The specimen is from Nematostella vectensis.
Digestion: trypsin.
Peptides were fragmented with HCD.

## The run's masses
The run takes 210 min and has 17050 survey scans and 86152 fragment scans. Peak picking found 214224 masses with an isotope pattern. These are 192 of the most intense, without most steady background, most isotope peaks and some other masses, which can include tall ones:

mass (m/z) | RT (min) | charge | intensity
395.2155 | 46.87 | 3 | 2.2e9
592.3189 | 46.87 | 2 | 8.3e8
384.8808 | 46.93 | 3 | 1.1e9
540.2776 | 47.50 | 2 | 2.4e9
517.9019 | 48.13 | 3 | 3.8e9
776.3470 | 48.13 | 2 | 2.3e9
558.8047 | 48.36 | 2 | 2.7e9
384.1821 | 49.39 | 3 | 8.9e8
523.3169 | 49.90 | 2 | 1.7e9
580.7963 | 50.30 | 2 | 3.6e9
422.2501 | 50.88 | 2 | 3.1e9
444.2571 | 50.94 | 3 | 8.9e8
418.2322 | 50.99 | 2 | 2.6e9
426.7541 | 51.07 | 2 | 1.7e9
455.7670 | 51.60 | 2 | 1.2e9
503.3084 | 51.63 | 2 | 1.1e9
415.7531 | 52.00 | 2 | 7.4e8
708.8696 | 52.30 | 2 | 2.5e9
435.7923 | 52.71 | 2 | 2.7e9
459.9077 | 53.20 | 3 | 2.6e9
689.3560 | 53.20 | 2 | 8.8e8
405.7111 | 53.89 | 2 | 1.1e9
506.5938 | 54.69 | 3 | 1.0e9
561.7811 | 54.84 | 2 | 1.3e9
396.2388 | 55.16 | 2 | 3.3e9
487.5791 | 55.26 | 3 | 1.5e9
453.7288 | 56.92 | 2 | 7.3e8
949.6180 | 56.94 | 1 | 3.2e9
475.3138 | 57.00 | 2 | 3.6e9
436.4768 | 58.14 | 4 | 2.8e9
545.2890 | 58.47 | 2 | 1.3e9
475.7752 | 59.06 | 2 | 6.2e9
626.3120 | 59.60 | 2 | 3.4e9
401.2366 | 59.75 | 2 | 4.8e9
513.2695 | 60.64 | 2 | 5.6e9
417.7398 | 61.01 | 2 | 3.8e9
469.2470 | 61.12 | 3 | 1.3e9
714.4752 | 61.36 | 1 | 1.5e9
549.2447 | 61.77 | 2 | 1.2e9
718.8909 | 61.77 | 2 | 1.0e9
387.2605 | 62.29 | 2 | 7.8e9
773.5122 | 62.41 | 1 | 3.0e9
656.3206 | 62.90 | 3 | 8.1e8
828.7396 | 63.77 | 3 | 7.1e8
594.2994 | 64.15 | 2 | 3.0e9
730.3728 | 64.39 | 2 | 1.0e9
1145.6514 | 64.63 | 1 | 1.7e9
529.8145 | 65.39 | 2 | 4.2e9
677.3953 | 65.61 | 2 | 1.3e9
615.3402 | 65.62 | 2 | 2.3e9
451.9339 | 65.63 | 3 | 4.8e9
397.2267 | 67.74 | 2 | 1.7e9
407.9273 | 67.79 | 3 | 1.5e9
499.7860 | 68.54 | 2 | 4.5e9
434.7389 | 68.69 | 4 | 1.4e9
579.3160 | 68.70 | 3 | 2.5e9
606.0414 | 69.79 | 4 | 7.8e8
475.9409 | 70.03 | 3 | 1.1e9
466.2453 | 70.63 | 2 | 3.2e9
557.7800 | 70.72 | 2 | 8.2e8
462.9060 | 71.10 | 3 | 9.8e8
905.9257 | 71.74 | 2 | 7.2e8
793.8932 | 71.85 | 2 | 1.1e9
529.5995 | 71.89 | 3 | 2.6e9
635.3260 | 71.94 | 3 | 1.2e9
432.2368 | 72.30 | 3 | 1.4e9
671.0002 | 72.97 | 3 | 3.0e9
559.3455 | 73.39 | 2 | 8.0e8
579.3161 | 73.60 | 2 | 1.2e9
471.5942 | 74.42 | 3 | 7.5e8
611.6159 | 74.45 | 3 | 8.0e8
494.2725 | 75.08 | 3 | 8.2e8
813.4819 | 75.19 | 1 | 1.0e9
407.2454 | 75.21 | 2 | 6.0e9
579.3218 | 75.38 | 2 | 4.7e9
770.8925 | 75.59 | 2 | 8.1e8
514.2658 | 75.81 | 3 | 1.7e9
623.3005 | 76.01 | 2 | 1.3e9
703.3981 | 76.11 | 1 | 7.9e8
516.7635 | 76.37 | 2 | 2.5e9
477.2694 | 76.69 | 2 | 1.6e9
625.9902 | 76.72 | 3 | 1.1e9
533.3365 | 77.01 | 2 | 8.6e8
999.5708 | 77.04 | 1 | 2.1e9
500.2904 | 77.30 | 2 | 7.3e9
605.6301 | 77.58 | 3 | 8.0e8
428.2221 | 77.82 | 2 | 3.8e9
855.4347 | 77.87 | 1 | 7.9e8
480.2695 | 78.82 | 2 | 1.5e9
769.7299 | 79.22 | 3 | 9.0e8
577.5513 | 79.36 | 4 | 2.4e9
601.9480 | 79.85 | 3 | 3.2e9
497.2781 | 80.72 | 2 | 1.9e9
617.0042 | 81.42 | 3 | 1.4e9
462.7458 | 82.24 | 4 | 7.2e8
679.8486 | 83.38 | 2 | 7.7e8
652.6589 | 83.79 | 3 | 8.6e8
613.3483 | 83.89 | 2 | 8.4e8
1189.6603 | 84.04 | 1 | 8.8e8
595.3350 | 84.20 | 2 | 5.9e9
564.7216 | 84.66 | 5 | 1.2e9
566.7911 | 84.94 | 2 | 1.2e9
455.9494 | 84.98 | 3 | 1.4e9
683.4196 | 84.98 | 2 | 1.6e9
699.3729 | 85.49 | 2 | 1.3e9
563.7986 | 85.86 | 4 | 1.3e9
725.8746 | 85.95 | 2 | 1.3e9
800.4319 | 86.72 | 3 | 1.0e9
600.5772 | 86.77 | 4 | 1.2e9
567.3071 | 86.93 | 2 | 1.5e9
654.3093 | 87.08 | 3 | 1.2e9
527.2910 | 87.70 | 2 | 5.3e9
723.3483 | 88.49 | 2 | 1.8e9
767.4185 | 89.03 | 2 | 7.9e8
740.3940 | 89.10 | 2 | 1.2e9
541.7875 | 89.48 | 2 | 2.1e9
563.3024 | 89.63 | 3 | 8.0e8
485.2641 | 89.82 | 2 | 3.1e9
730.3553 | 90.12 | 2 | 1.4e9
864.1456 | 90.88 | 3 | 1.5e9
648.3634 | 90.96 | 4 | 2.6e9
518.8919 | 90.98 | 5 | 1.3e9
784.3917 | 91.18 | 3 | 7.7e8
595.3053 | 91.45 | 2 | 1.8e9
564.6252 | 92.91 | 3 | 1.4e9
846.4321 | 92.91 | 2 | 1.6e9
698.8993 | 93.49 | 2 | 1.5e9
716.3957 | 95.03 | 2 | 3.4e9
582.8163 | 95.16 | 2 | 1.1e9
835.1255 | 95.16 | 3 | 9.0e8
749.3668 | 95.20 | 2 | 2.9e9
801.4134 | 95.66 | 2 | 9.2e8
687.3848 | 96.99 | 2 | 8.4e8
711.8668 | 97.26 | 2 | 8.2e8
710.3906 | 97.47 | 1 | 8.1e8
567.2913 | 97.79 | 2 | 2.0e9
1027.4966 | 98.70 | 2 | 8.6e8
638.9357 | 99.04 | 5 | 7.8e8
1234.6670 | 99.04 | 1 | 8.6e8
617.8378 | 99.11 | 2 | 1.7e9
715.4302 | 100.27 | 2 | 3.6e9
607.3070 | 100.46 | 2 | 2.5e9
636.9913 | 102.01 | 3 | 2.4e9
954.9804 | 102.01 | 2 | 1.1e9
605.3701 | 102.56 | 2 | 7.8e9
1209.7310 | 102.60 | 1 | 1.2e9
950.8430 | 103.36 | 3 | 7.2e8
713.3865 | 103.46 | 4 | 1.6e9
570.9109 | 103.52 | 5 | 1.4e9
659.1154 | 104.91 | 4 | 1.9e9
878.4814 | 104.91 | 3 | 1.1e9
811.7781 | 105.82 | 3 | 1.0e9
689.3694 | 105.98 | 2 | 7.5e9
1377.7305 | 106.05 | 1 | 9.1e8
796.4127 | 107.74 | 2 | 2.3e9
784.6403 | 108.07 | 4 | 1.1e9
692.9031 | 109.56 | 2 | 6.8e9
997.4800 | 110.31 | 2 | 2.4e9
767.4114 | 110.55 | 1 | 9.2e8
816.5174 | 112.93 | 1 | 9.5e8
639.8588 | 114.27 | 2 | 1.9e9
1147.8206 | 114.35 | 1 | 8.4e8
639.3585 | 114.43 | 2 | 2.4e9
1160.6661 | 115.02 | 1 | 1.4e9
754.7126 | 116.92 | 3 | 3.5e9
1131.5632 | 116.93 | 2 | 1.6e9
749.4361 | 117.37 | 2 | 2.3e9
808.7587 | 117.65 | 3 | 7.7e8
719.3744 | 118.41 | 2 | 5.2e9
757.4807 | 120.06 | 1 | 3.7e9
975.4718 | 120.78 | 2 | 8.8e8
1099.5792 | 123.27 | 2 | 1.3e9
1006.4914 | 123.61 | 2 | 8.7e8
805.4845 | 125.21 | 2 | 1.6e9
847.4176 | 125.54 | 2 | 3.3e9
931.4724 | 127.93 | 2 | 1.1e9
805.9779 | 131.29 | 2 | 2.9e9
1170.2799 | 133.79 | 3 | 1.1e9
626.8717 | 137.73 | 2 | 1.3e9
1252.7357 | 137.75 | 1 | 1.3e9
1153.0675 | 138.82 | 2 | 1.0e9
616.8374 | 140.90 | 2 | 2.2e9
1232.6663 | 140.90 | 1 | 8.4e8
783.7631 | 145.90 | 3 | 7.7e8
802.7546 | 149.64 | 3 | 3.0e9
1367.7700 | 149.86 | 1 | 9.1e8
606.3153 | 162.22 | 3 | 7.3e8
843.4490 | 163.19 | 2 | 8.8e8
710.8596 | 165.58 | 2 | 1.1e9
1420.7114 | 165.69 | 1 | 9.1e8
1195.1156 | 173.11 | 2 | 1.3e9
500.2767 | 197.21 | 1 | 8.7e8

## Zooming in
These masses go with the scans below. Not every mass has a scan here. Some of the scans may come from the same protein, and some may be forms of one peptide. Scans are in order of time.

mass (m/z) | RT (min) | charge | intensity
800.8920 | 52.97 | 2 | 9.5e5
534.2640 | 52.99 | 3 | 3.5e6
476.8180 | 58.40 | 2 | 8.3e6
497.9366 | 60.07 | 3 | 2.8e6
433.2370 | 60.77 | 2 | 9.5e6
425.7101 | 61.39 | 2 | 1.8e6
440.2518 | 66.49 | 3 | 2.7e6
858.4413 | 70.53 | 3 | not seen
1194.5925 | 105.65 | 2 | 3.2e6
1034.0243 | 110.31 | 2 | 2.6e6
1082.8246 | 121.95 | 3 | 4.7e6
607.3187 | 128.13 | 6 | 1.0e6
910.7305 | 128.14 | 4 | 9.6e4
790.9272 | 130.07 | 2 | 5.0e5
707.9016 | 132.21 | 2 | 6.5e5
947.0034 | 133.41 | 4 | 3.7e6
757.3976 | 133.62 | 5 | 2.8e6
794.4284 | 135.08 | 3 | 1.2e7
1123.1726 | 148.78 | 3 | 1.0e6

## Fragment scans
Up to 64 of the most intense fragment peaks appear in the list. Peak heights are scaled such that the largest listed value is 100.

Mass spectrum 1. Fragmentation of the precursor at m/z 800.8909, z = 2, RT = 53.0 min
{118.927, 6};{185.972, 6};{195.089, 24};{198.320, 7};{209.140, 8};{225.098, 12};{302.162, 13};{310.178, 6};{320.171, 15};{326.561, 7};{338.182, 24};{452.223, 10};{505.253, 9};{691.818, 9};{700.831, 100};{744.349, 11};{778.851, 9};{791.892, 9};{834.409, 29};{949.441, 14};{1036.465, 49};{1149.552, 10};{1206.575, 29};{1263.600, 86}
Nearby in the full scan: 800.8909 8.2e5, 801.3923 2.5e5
Interpreted peaks: y4 at 505.253; y7 +TEV at 834.409; y8 +D at 949.441; y9 +S at 1036.465; y10 +L at 1149.552; y11 +G at 1206.575; y12 +G at 1263.600; y13^2 +H at 700.831; y14^2 +S at 744.349; b3 +ISH at 338.182; b5 +GG at 452.223; y13-H2O^2 at 691.818; b3-H2O at 320.171; parent-H2O^2 at 791.892; internal HG at 195.089; internal SH at 225.098
Suggested sequence: ISHGGLSDTEVQMAR [0.99]
Source protein: PGAP2-interacting protein (NEMVEDRAFT_v1g179127, A7RKW4)

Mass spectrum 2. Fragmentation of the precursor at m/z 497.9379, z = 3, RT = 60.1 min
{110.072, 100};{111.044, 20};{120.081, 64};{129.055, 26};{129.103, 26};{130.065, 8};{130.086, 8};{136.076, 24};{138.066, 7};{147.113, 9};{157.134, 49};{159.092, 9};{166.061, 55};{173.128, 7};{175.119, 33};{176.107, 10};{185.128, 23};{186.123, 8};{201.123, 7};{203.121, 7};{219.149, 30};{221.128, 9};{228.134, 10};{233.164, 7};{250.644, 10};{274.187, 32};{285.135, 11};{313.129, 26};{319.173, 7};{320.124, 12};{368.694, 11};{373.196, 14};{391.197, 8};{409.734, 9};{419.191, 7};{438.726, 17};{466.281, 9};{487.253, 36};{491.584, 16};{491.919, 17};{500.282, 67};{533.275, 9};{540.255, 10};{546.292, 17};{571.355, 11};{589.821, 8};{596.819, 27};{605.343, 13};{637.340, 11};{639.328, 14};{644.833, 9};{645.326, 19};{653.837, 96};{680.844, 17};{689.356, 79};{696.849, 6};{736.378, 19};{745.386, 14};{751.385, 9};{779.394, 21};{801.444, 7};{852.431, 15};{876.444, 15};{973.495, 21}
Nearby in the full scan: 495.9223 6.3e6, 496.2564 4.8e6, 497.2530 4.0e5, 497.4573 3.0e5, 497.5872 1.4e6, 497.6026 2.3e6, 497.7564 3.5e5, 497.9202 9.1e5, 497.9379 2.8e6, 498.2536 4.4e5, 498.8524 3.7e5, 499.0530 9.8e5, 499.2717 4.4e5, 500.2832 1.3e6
Interpreted peaks: none
Suggested sequence: no peptide assigned

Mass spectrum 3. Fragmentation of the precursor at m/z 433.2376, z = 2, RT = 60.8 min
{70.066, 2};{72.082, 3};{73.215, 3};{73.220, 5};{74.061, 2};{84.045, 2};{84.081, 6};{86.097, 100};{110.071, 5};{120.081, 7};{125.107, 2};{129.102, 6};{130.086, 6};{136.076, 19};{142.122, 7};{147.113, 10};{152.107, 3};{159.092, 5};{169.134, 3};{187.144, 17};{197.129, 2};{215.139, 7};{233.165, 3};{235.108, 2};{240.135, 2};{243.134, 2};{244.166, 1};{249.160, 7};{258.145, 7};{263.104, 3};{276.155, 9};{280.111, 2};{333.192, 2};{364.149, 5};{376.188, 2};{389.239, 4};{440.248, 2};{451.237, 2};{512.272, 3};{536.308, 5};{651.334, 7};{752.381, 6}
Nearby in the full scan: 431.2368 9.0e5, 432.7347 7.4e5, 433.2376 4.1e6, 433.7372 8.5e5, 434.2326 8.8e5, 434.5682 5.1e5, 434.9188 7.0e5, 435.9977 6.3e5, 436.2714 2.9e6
Interpreted peaks: y1 +K at 147.113; y2 +E at 276.155; y3 +I at 389.239; y4 +F at 536.308; y5 +D at 651.334; y6 +T at 752.381; b2 +LT at 215.139; y1-H2O at 129.102; y1-NH3 at 130.086; y2-H2O at 258.145; b2-H2O at 197.129; a2 at 187.144; internal DF-CO at 235.108; internal IE at 243.134; internal DF at 263.104; internal TDF at 364.149; internal DFI at 376.188; imm T at 74.061; imm E-H2O at 84.045; imm K-NH3 at 84.081; imm L/I at 86.097; imm F at 120.081
Suggested sequence: LTDFIEK [0.99]
Source protein: RNA helicase (NEMVEDRAFT_v1g88129, A7RNU5)

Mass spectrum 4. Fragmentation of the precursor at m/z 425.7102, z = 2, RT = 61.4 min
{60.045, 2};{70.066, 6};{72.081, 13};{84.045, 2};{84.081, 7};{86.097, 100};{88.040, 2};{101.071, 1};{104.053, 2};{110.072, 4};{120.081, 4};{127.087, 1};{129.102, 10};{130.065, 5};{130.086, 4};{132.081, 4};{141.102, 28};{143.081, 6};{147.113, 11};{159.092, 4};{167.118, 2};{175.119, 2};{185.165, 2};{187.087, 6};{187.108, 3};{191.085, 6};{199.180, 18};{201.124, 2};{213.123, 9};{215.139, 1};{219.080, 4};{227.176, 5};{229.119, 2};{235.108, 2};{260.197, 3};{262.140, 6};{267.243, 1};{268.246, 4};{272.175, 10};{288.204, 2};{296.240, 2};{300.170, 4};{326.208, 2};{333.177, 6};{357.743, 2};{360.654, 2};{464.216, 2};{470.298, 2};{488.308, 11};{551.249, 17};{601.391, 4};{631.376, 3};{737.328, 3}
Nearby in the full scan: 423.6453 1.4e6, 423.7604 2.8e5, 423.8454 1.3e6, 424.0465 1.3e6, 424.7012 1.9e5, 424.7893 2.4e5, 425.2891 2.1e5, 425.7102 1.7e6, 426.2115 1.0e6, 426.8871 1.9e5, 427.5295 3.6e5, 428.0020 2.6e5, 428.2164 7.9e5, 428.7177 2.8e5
Interpreted peaks: y1 +K at 147.113; y2 +D at 262.140; y3 +A at 333.177; y4 +M at 464.216; y5 +S at 551.249; y6 +W at 737.328; b2 +LW at 300.170; y1-H2O at 129.102; y1-NH3 at 130.086; y6-NH3^2 at 360.654; a2 at 272.175; internal SM-CO at 191.085; internal SM at 219.080; imm S at 60.045; imm K-NH3 at 84.081; imm L/I at 86.097; imm D at 88.040; imm M at 104.053; imm W at 159.092
Suggested sequence: LWSMADK [0.99]
Source protein: Echinoderm microtubule-associated protein-like 6 (NEMVEDRAFT_v1g83511, A7RIZ6)

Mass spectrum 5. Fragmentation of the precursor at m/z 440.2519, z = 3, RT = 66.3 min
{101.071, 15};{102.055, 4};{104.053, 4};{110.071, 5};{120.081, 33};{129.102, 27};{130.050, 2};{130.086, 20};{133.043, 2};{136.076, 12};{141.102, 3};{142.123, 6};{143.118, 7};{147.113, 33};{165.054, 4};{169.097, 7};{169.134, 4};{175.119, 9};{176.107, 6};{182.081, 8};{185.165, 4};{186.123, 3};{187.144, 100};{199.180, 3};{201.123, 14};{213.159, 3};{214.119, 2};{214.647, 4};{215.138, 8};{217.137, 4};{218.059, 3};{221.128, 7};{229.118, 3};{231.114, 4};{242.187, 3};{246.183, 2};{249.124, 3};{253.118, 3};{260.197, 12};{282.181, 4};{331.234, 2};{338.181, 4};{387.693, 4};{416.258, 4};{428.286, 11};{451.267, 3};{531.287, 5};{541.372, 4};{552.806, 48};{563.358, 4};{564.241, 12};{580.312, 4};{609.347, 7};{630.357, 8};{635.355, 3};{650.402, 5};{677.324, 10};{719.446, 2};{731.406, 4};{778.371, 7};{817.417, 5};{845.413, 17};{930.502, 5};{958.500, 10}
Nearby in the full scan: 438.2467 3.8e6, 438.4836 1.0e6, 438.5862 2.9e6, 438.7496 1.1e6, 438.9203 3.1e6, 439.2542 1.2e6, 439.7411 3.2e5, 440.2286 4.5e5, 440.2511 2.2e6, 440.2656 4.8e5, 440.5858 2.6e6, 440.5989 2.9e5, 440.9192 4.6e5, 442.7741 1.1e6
Interpreted peaks: y1 +K at 147.113; y2 +L at 260.197; y3 +A at 331.234; y4 +P at 428.286; y4^2 at 214.647; y5 +L at 541.372; y9^2 at 552.806; y10^2 +I at 609.347; b2 +TI at 215.138; b6 at 778.371; y1-H2O at 129.102; y1-NH3 at 130.086; y2-H2O at 242.187; a2 at 187.144; internal PA-CO at 141.102; internal PA at 169.097; internal DL-CO at 201.123; internal DL at 229.118; internal LPA at 282.181; internal YRED at 564.241; imm E at 102.055; imm Y at 136.076
Suggested sequence: TIYREDLPALK [0.99]
Source protein: Echinoderm microtubule-associated protein-like 6 (NEMVEDRAFT_v1g83511, A7RIZ6)

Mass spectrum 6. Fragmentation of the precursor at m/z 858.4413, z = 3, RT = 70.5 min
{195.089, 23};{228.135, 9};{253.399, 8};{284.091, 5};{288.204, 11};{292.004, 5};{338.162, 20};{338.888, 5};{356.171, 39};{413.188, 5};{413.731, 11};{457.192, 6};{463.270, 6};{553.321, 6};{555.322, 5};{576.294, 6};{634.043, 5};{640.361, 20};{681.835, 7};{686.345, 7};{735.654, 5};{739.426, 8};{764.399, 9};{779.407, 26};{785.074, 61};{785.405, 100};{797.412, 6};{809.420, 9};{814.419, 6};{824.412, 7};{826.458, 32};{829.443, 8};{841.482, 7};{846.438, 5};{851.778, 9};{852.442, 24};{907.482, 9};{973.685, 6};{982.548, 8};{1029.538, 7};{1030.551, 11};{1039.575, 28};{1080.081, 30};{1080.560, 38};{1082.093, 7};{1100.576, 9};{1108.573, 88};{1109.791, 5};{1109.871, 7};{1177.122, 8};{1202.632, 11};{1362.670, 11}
Interpreted peaks: y2 +LR at 288.204; y4 +HQ at 553.321; y5 +S at 640.361; y6 +V at 739.426; y7 +S at 826.458; y7^2 at 413.731; y8^2 +V at 463.270; y9 +G at 982.548; y10 +G at 1039.575; y11 +Y at 1202.632; y12 +C(cam) at 1362.670; y12^2 at 681.835; y15^2 +PVV at 829.443; y16^2 +R at 907.482; y18^2 +ML at 1029.538; y19^2 +T at 1080.081; y20^2 +G at 1108.573; y21^2 +H at 1177.122; y21^3 at 785.074; b3 +FAH at 356.171; b4 +G at 413.188; y7-NH3 at 809.420; b3-H2O at 338.162; parent-H2O^3 at 851.778; internal HG at 195.089; y21^3 M+1 at 785.405
Suggested sequence: FAHGTMLRPVVC(cam)YGGVSVSHQLR isolated at M+2 [0.99]
Source protein: RNA helicase (NEMVEDRAFT_v1g88129, A7RNU5)

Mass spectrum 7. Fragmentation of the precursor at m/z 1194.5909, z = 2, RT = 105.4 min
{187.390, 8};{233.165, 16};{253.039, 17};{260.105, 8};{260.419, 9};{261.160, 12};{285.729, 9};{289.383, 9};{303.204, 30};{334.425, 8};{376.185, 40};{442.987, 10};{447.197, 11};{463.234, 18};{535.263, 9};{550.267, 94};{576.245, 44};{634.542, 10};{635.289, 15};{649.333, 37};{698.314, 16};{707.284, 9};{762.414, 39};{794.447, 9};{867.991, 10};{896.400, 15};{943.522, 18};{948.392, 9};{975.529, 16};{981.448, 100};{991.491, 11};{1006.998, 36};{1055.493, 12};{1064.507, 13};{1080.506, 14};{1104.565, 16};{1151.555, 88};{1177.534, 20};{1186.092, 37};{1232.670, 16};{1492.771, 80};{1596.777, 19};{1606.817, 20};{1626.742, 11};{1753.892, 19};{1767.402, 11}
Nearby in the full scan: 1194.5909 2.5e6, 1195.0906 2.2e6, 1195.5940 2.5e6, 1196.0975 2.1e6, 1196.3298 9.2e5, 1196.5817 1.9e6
Interpreted peaks: y3 +GVK at 303.204; y4 +C(cam) at 463.234; y5 +S at 550.267; y6 +V at 649.333; y7 +L at 762.414; y9 +NV at 975.529; y10 +E at 1104.565; y11 +K at 1232.670; y13 +PY at 1492.771; y14 +N at 1606.817; y15 +F at 1753.892; y17^2 +MQ at 1006.998; y18^2 +D at 1064.507; b2 +IF at 261.160; b3 +D at 376.185; b5 +MQ at 635.289; b7 +FN at 896.400; b13 at 1626.742; y18-H2O^2 at 1055.493; b11-H2O^2 at 698.314; a2 at 233.165; parent-NH3^2 at 1186.092; internal MQ at 260.105
Suggested sequence: IFDMQFNPYKENVLVSC(cam)GVK [0.99]
Source protein: Echinoderm microtubule-associated protein-like 6 (NEMVEDRAFT_v1g83511, A7RIZ6)

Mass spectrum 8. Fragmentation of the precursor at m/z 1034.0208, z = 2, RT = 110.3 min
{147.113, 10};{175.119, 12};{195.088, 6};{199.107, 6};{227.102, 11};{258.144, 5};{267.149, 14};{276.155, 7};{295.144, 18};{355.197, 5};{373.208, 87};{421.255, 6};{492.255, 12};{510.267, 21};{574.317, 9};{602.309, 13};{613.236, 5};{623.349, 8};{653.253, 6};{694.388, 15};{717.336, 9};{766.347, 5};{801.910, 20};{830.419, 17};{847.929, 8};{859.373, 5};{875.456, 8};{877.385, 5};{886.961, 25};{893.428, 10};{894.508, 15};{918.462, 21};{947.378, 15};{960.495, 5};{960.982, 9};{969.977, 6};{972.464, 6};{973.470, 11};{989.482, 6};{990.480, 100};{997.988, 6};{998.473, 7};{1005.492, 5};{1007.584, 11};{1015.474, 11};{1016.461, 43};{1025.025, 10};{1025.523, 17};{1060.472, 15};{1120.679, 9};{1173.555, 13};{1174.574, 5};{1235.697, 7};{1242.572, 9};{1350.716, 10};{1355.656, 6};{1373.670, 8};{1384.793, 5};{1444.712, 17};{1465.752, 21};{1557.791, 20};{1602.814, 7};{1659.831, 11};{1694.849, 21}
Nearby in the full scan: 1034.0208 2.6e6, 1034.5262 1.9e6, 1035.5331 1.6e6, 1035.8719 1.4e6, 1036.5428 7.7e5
Interpreted peaks: y1 +K at 147.113; y2 +E at 276.155; y3 +P at 373.208; y4 +H at 510.267; y5 +L at 623.349; y6 +A at 694.388; y8 +SL at 894.508; y9 +I at 1007.584; y10 +I at 1120.679; y11 +D at 1235.697; y12 +D at 1350.716; y13 +D at 1465.752; y14 +H at 1602.814; y14^2 at 801.910; y15 +G at 1659.831; y15^2 at 830.419; y16^2 +L at 886.961; y17^2 +F at 960.495; b2 +FF at 295.144; b5 +LGH at 602.309; b6 +D at 717.336; b9 +DDI at 1060.472; b10 +I at 1173.555; b12 +SL at 1373.670; b13 +A at 1444.712; b14 +L at 1557.791; b15 +H at 1694.849; b15^2 at 847.929; b17^2 +PE at 960.982; y2-H2O at 258.144; y3-H2O at 355.197; y4-H2O at 492.255; b11-H2O at 1242.572; b12-H2O at 1355.656; a2 at 267.149; a5 at 574.317; parent-H2O^2 at 1025.025; parent-NH3^2 at 1025.523; internal GH at 195.088; internal PE-CO at 199.107; internal PE at 227.102
Suggested sequence: FFLGHDDDIISLALHPEK [0.90]
Source protein: Echinoderm microtubule-associated protein-like 6 (NEMVEDRAFT_v1g83511, A7RIZ6)

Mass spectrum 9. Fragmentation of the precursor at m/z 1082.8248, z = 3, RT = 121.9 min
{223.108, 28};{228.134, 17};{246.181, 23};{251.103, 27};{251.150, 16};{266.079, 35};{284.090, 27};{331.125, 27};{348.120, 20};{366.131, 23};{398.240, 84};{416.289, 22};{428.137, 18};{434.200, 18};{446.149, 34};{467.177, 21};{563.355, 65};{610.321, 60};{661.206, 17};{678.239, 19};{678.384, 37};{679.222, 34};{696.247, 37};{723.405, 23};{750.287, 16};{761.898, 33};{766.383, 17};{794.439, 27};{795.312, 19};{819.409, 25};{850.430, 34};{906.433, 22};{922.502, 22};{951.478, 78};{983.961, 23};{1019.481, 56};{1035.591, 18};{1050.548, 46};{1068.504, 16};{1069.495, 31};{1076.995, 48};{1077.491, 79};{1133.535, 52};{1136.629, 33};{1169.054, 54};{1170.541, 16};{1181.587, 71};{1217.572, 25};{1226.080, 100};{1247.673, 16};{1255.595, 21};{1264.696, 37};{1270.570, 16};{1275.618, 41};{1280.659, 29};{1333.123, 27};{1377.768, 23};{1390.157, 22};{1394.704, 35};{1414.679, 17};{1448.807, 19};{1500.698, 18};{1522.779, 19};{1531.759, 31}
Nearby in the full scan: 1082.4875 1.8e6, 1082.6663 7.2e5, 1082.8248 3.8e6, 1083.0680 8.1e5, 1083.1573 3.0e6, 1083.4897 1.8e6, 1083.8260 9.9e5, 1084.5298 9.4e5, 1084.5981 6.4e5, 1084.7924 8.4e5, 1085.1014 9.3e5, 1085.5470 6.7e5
Interpreted peaks: y2 +VK at 246.181; y4 +GL at 416.289; y5 +F at 563.355; y6 +D at 678.384; y8 +GD at 850.430; y9 +T at 951.478; y10 +V at 1050.548; y11 +M at 1181.587; y12 +V at 1280.659; y13 +N at 1394.704; y14 +H at 1531.759; y14^2 at 766.383; y17^2 +C(cam)FQ at 983.961; y18^2 +A at 1019.481; y19^2 +D at 1076.995; y20^2 +L at 1133.535; y21^2 +A at 1169.054; y22^2 +N at 1226.080; y23^2 +V at 1275.618; y24^2 +D at 1333.123; y25^2 +N at 1390.157; b2 +YS at 251.103; b3 +D at 366.131; b4 +T at 467.177; b6 +ND at 696.247; b7 +V at 795.312; y22-NH3^2 at 1217.572; b3-H2O at 348.120; b6-H2O at 678.239; b6-NH3 at 679.222; a2 at 223.108; internal DTN at 331.125; internal VNAL at 398.240; internal DTND at 446.149; y19^2 M+1 at 1077.491
Suggested sequence: YSDTNDVNALDAC(cam)FQHNVMVTGDDFGLVK isolated at M+1 [0.99]
Source protein: Echinoderm microtubule-associated protein-like 6 (NEMVEDRAFT_v1g83511, A7RIZ6)

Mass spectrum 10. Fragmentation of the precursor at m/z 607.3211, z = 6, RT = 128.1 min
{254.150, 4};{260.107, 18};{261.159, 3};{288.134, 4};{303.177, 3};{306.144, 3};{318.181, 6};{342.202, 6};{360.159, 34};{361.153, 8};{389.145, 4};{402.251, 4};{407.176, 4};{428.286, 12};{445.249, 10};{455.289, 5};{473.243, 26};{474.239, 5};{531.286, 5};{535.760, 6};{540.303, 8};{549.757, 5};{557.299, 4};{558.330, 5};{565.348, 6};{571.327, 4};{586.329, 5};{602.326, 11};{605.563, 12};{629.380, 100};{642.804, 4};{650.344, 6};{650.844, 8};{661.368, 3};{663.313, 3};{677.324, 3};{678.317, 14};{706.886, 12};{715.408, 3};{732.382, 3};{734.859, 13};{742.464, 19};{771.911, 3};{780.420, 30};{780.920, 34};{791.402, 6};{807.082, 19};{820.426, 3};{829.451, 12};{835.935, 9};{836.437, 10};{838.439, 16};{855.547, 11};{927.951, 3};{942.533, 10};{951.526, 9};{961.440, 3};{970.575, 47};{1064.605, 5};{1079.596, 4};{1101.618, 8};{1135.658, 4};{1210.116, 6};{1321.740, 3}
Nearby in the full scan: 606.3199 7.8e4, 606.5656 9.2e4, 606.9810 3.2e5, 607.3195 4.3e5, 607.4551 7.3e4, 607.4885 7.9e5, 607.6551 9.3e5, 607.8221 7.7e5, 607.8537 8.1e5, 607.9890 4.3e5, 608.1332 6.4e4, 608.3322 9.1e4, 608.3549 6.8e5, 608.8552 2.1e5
Interpreted peaks: y4 at 428.286; y5 +H at 565.348; y8 +GTD at 838.439; y9 +L at 951.526; y10 +L at 1064.605; y11 +A at 1135.658; y12 +W at 1321.740; y12^2 at 661.368; y21^2 at 1210.116; y21^3 at 807.082; b3 +GLF at 318.181; y8-H2O at 820.426; b6-H2O at 571.327
Suggested sequence: GLFASLLGNSFIPEEHLAHFHWALLGTDHPLAK [0.90]
Source protein: Constitutive coactivator of PPAR-gamma-like protein 1 homolog (NEMVEDRAFT_v1g240506, A7RT77)
Another precursor seems to contribute: MQFLGYHLNIAEVGAR, 3+, precursor 606.98. Ions: b2 at 260.107; y3 at 303.177; b3 at 407.176; y5 at 531.286; y6 at 602.326; y7 at 715.408; y8 at 829.451; y9 at 942.533; y10 at 1079.596

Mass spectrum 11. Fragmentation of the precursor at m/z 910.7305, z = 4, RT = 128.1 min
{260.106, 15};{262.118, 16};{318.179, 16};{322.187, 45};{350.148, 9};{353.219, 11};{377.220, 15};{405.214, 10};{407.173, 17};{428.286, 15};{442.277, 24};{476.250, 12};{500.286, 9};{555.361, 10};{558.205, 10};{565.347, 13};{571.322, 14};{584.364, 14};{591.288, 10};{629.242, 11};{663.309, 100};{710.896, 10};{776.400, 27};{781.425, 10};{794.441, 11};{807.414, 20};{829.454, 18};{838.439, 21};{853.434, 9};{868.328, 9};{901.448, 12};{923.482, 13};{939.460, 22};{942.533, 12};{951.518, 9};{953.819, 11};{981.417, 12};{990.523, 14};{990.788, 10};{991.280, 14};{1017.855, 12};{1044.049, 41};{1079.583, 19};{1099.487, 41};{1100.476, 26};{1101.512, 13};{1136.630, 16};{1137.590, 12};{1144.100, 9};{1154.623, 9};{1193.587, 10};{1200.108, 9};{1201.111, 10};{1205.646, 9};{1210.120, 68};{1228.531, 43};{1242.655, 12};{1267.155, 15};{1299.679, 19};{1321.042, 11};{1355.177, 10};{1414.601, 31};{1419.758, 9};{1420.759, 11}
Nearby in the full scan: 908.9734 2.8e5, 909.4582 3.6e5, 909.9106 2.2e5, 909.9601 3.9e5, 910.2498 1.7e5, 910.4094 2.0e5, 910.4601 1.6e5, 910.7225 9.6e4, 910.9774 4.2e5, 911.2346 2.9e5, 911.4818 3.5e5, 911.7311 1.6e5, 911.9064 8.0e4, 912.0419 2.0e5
Interpreted peaks: y4 at 428.286; y5 +H at 565.347; y7 +TD at 781.425; y8 +G at 838.439; y9 +L at 951.518; y21^2 at 1210.120; b3 +GLF at 318.179; b5 +AS at 476.250; y21-H2O^2 at 1201.111; b6-H2O at 571.322; b26-H2O^2 at 1420.759
Suggested sequence: GLFASLLGNSFIPEEHLAHFHWALLGTDHPLAK isolated at M+1 [0.85]
Source protein: Constitutive coactivator of PPAR-gamma-like protein 1 homolog (NEMVEDRAFT_v1g240506, A7RT77)

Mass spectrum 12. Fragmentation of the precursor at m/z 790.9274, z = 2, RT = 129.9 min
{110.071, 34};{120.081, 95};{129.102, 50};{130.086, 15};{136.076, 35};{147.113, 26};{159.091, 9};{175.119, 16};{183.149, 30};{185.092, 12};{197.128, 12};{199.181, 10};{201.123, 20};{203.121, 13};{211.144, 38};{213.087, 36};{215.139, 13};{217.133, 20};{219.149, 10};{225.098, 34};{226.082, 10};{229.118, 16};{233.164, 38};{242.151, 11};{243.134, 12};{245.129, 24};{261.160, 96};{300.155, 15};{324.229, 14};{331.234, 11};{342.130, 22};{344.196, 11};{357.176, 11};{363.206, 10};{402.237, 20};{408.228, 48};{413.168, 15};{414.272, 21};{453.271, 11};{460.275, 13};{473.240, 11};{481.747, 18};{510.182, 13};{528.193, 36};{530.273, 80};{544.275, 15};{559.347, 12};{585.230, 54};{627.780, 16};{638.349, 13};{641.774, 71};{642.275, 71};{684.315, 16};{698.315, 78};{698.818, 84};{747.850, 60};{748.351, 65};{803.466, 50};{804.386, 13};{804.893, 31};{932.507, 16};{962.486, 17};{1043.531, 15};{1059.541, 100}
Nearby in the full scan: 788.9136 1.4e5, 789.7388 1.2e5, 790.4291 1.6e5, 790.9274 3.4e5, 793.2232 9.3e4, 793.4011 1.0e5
Interpreted peaks: y1 +R at 175.119; y8 at 962.486; y8^2 at 481.747; y9 +P at 1059.541; y9^2 at 530.273; b2 +LF at 261.160; b3 +F at 408.228; a2 at 233.164; imm F at 120.081
Suggested sequence: LFFLPPAAQFC(cam)LR isolated at M+1 [0.75]
Source protein: Constitutive coactivator of PPAR-gamma-like protein 1 homolog (NEMVEDRAFT_v1g240506, A7RT77), if the peptide is right

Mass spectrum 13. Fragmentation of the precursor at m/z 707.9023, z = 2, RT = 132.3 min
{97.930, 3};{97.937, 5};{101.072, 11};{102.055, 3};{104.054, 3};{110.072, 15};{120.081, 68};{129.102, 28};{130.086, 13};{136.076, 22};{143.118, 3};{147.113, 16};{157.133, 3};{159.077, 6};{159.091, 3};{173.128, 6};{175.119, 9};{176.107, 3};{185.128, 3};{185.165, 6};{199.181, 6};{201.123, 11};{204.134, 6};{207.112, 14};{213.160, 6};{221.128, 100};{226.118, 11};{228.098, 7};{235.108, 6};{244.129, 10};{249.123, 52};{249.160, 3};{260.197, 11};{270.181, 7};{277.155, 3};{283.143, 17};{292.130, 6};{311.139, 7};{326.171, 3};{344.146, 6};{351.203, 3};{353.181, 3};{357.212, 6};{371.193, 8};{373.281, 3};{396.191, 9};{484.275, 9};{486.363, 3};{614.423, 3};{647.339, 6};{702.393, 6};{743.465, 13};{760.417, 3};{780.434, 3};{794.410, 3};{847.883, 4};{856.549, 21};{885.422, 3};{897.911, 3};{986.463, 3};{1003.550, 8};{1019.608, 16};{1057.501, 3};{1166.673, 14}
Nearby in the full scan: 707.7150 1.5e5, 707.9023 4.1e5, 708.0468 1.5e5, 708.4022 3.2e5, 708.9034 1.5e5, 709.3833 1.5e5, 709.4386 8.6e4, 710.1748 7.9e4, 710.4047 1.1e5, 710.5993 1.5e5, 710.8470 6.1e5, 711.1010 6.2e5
Interpreted peaks: y1 +K at 147.113; y2 +I at 260.197; y3 +I at 373.281; y4 +L at 486.363; y5 +Q at 614.423; y6 +E at 743.465; y7 +L at 856.549; y8 +Y at 1019.608; y9 +F at 1166.673; b2 +TF at 249.123; b3 +F at 396.191; y1-H2O at 129.102; y1-NH3 at 130.086; a2 at 221.128; internal YL-CO at 249.160; internal YL at 277.155; internal FY-CO at 283.143; internal FY at 311.139; internal LEQ-H2O at 353.181; internal LEQ at 371.193; internal LEQL at 484.275; imm Q at 101.072; imm E at 102.055; imm F at 120.081; imm Y at 136.076
Suggested sequence: TFFYLEQLIIK [0.99]
Source protein: 60S ribosomal export protein NMD3 (NEMVEDRAFT_v1g144377, A7T3J4)

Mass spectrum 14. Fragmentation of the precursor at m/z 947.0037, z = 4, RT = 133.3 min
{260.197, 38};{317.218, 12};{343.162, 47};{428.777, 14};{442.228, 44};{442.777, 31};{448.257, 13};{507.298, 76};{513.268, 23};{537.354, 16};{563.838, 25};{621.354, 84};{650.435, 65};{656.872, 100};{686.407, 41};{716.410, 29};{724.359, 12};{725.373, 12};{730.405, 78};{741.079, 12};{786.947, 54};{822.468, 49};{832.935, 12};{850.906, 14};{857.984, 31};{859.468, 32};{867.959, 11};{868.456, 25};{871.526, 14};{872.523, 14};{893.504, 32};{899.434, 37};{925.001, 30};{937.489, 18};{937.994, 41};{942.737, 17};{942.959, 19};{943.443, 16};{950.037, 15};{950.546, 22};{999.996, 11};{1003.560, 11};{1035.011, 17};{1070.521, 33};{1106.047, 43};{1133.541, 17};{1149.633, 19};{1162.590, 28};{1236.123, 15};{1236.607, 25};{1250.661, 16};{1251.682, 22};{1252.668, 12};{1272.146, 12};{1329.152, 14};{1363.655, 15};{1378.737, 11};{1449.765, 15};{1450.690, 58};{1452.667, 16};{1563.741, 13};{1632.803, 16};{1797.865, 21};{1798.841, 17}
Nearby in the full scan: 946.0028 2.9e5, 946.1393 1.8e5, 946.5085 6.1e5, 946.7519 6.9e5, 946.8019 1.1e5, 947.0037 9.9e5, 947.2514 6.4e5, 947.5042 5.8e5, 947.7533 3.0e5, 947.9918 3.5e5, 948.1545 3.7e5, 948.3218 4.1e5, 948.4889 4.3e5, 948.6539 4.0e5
Interpreted peaks: y2 +LK at 260.197; y3 +G at 317.218; y4 +M at 448.257; y8 at 859.468; y10 +C(cam)N at 1133.541; y14 at 1563.741; y15^2 +H at 850.906; y16 +P at 1797.865; y16^2 at 899.434; y17^2 +S at 942.959; y19^2 +AL at 1035.011; y20^2 +A at 1070.521; y21^2 +A at 1106.047; y22^2 +L at 1162.590; y23^2 +F at 1236.123; y25^2 +DA at 1329.152; b5 at 537.354; b6 +L at 650.435; b8^2 +PH at 442.777; b9^2 +E at 507.298; b10^2 +L at 563.838; b11^2 +D at 621.354; b12^2 +A at 656.872; b13^2 +F at 730.405; b14^2 +L at 786.947; b15^2 +A at 822.468; b16^2 +A at 857.984; b17^2 +A at 893.504; b18^2 +L at 950.037; b26^3 at 937.489; b18^2 M+1 at 950.546
Suggested sequence: GRPIILPHELDAFLAAALSPHISTEC(cam)NPSNLMGLK isolated at M+2 [0.99]
Source protein: Constitutive coactivator of PPAR-gamma-like protein 1 homolog (NEMVEDRAFT_v1g240506, A7RT77)

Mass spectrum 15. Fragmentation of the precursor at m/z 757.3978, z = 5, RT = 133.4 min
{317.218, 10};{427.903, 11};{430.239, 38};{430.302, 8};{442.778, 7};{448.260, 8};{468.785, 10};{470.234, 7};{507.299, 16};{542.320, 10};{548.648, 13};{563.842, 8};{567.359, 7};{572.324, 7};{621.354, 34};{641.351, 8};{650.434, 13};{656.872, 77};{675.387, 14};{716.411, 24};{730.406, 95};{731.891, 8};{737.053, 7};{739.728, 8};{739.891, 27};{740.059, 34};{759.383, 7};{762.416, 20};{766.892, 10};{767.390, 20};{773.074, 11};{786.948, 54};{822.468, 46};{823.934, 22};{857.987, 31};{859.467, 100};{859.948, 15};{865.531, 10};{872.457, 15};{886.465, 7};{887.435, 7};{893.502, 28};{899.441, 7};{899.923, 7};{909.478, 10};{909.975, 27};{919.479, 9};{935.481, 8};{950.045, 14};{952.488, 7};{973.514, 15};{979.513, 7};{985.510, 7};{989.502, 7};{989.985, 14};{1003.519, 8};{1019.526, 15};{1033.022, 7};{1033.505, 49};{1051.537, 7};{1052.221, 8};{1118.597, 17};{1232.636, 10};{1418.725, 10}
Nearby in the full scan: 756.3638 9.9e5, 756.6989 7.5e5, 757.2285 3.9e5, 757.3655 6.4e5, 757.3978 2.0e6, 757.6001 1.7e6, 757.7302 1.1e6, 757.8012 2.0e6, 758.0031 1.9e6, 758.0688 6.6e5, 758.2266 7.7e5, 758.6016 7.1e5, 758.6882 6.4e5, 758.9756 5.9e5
Interpreted peaks: y3 +GLK at 317.218; y4 +M at 448.260; y6 +NL at 675.387; y7 +S at 762.416; y8 +P at 859.467; y8^2 at 430.239; y9 +N at 973.514; y16^2 at 899.441; b6 at 650.434; b8^2 +PH at 442.778; b9^2 +E at 507.299; b10^2 +L at 563.842; b11^2 +D at 621.354; b12^2 +A at 656.872; b13^2 +F at 730.406; b14^2 +L at 786.948; b15^2 +A at 822.468; b15^3 at 548.648; b16^2 +A at 857.987; b16^3 at 572.324; b17^2 +A at 893.502; b18^2 +L at 950.045
Suggested sequence: GRPIILPHELDAFLAAALSPHISTEC(cam)NPSNLMGLK [0.99]
Source protein: Constitutive coactivator of PPAR-gamma-like protein 1 homolog (NEMVEDRAFT_v1g240506, A7RT77)

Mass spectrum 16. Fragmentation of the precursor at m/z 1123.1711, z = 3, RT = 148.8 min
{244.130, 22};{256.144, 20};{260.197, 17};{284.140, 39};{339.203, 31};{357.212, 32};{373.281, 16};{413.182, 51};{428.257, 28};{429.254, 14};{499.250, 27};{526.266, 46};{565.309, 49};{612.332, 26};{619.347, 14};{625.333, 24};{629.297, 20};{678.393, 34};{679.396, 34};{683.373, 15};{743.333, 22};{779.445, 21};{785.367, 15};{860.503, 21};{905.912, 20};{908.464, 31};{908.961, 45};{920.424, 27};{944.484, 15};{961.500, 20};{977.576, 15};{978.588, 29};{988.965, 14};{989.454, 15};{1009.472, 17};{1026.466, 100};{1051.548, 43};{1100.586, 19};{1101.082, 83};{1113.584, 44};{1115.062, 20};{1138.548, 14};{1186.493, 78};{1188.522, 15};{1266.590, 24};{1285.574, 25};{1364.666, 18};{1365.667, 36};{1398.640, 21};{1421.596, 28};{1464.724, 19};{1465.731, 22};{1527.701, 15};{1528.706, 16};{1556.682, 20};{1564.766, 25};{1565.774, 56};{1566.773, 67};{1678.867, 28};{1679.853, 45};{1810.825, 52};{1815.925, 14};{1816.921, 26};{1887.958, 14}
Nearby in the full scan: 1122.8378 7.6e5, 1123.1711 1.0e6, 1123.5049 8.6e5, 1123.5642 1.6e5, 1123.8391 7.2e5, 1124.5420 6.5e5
Interpreted peaks: y5 at 629.297; y6 +N at 743.333; y8 +PW at 1026.466; y9 +C(cam) at 1186.493; y10 +V at 1285.574; y11 +L at 1398.640; y12 +E at 1527.701; y14 +PW at 1810.825; y14^2 at 905.912; b6 at 499.250; b7 +L at 612.332; b8 +A at 683.373; b16 at 1556.682; internal PWE at 413.182; internal PWEL at 526.266; internal PWELV at 625.333; internal PWELVC(cam) at 785.367; y12 M+1 at 1528.706
Suggested sequence: GVEAAALANDAC(cam)GC(cam)PVPWELVC(cam)PWNYFDGK isolated at M+1 [0.90]
Source protein: Constitutive coactivator of PPAR-gamma-like protein 1 homolog (NEMVEDRAFT_v1g240506, A7RT77)

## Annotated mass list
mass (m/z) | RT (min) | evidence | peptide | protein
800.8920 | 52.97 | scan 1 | ISHGGLSDTEVQMAR | PGAP2-interacting protein (A7RKW4)
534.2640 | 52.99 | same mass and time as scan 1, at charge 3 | ISHGGLSDTEVQMAR | PGAP2-interacting protein (A7RKW4)
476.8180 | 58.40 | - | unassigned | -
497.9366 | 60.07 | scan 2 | unassigned | -
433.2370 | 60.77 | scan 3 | LTDFIEK | RNA helicase (A7RNU5)
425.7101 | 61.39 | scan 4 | LWSMADK | Echinoderm microtubule-associated protein-like 6 (A7RIZ6)
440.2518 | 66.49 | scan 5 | TIYREDLPALK | Echinoderm microtubule-associated protein-like 6 (A7RIZ6)
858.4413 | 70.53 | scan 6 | FAHGTMLRPVVC(cam)YGGVSVSHQLR isolated at M+2 | RNA helicase (A7RNU5)
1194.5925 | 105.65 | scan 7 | IFDMQFNPYKENVLVSC(cam)GVK | Echinoderm microtubule-associated protein-like 6 (A7RIZ6)
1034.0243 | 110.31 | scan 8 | FFLGHDDDIISLALHPEK | Echinoderm microtubule-associated protein-like 6 (A7RIZ6)
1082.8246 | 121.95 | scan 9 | YSDTNDVNALDAC(cam)FQHNVMVTGDDFGLVK isolated at M+1 | Echinoderm microtubule-associated protein-like 6 (A7RIZ6)
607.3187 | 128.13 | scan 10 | GLFASLLGNSFIPEEHLAHFHWALLGTDHPLAK | Constitutive coactivator of PPAR-gamma-like protein 1 homolog (A7RT77)
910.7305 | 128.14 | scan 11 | GLFASLLGNSFIPEEHLAHFHWALLGTDHPLAK isolated at M+1 | Constitutive coactivator of PPAR-gamma-like protein 1 homolog (A7RT77)
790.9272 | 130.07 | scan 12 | LFFLPPAAQFC(cam)LR isolated at M+1 (uncertain) | Constitutive coactivator of PPAR-gamma-like protein 1 homolog (A7RT77), if the peptide is right
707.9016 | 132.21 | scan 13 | TFFYLEQLIIK | 60S ribosomal export protein NMD3 (A7T3J4)
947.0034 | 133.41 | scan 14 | GRPIILPHELDAFLAAALSPHISTEC(cam)NPSNLMGLK isolated at M+2 | Constitutive coactivator of PPAR-gamma-like protein 1 homolog (A7RT77)
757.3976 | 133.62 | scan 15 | GRPIILPHELDAFLAAALSPHISTEC(cam)NPSNLMGLK | Constitutive coactivator of PPAR-gamma-like protein 1 homolog (A7RT77)
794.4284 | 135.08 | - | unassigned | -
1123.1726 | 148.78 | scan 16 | GVEAAALANDAC(cam)GC(cam)PVPWELVC(cam)PWNYFDGK isolated at M+1 | Constitutive coactivator of PPAR-gamma-like protein 1 homolog (A7RT77)

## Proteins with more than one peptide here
- Scans 3 and 6: 2 peptides of RNA helicase (NEMVEDRAFT_v1g88129, A7RNU5). These scans cover residues 52-74 and 90-96 of its 285 residues.
- Scans 4, 5, 7, 8 and 9: 5 peptides of Echinoderm microtubule-associated protein-like 6 (NEMVEDRAFT_v1g83511, A7RIZ6). These scans cover residues 56-73, 153-172, 351-357, 515-543 and 645-655 of its 657 residues.
- Scans 10, 11, 14, 15 and 16: 3 peptides of Constitutive coactivator of PPAR-gamma-like protein 1 homolog (NEMVEDRAFT_v1g240506, A7RT77). These scans cover residues 224-256, 676-710 and 728-757 of its 1089 residues. Scan 12 may belong here too.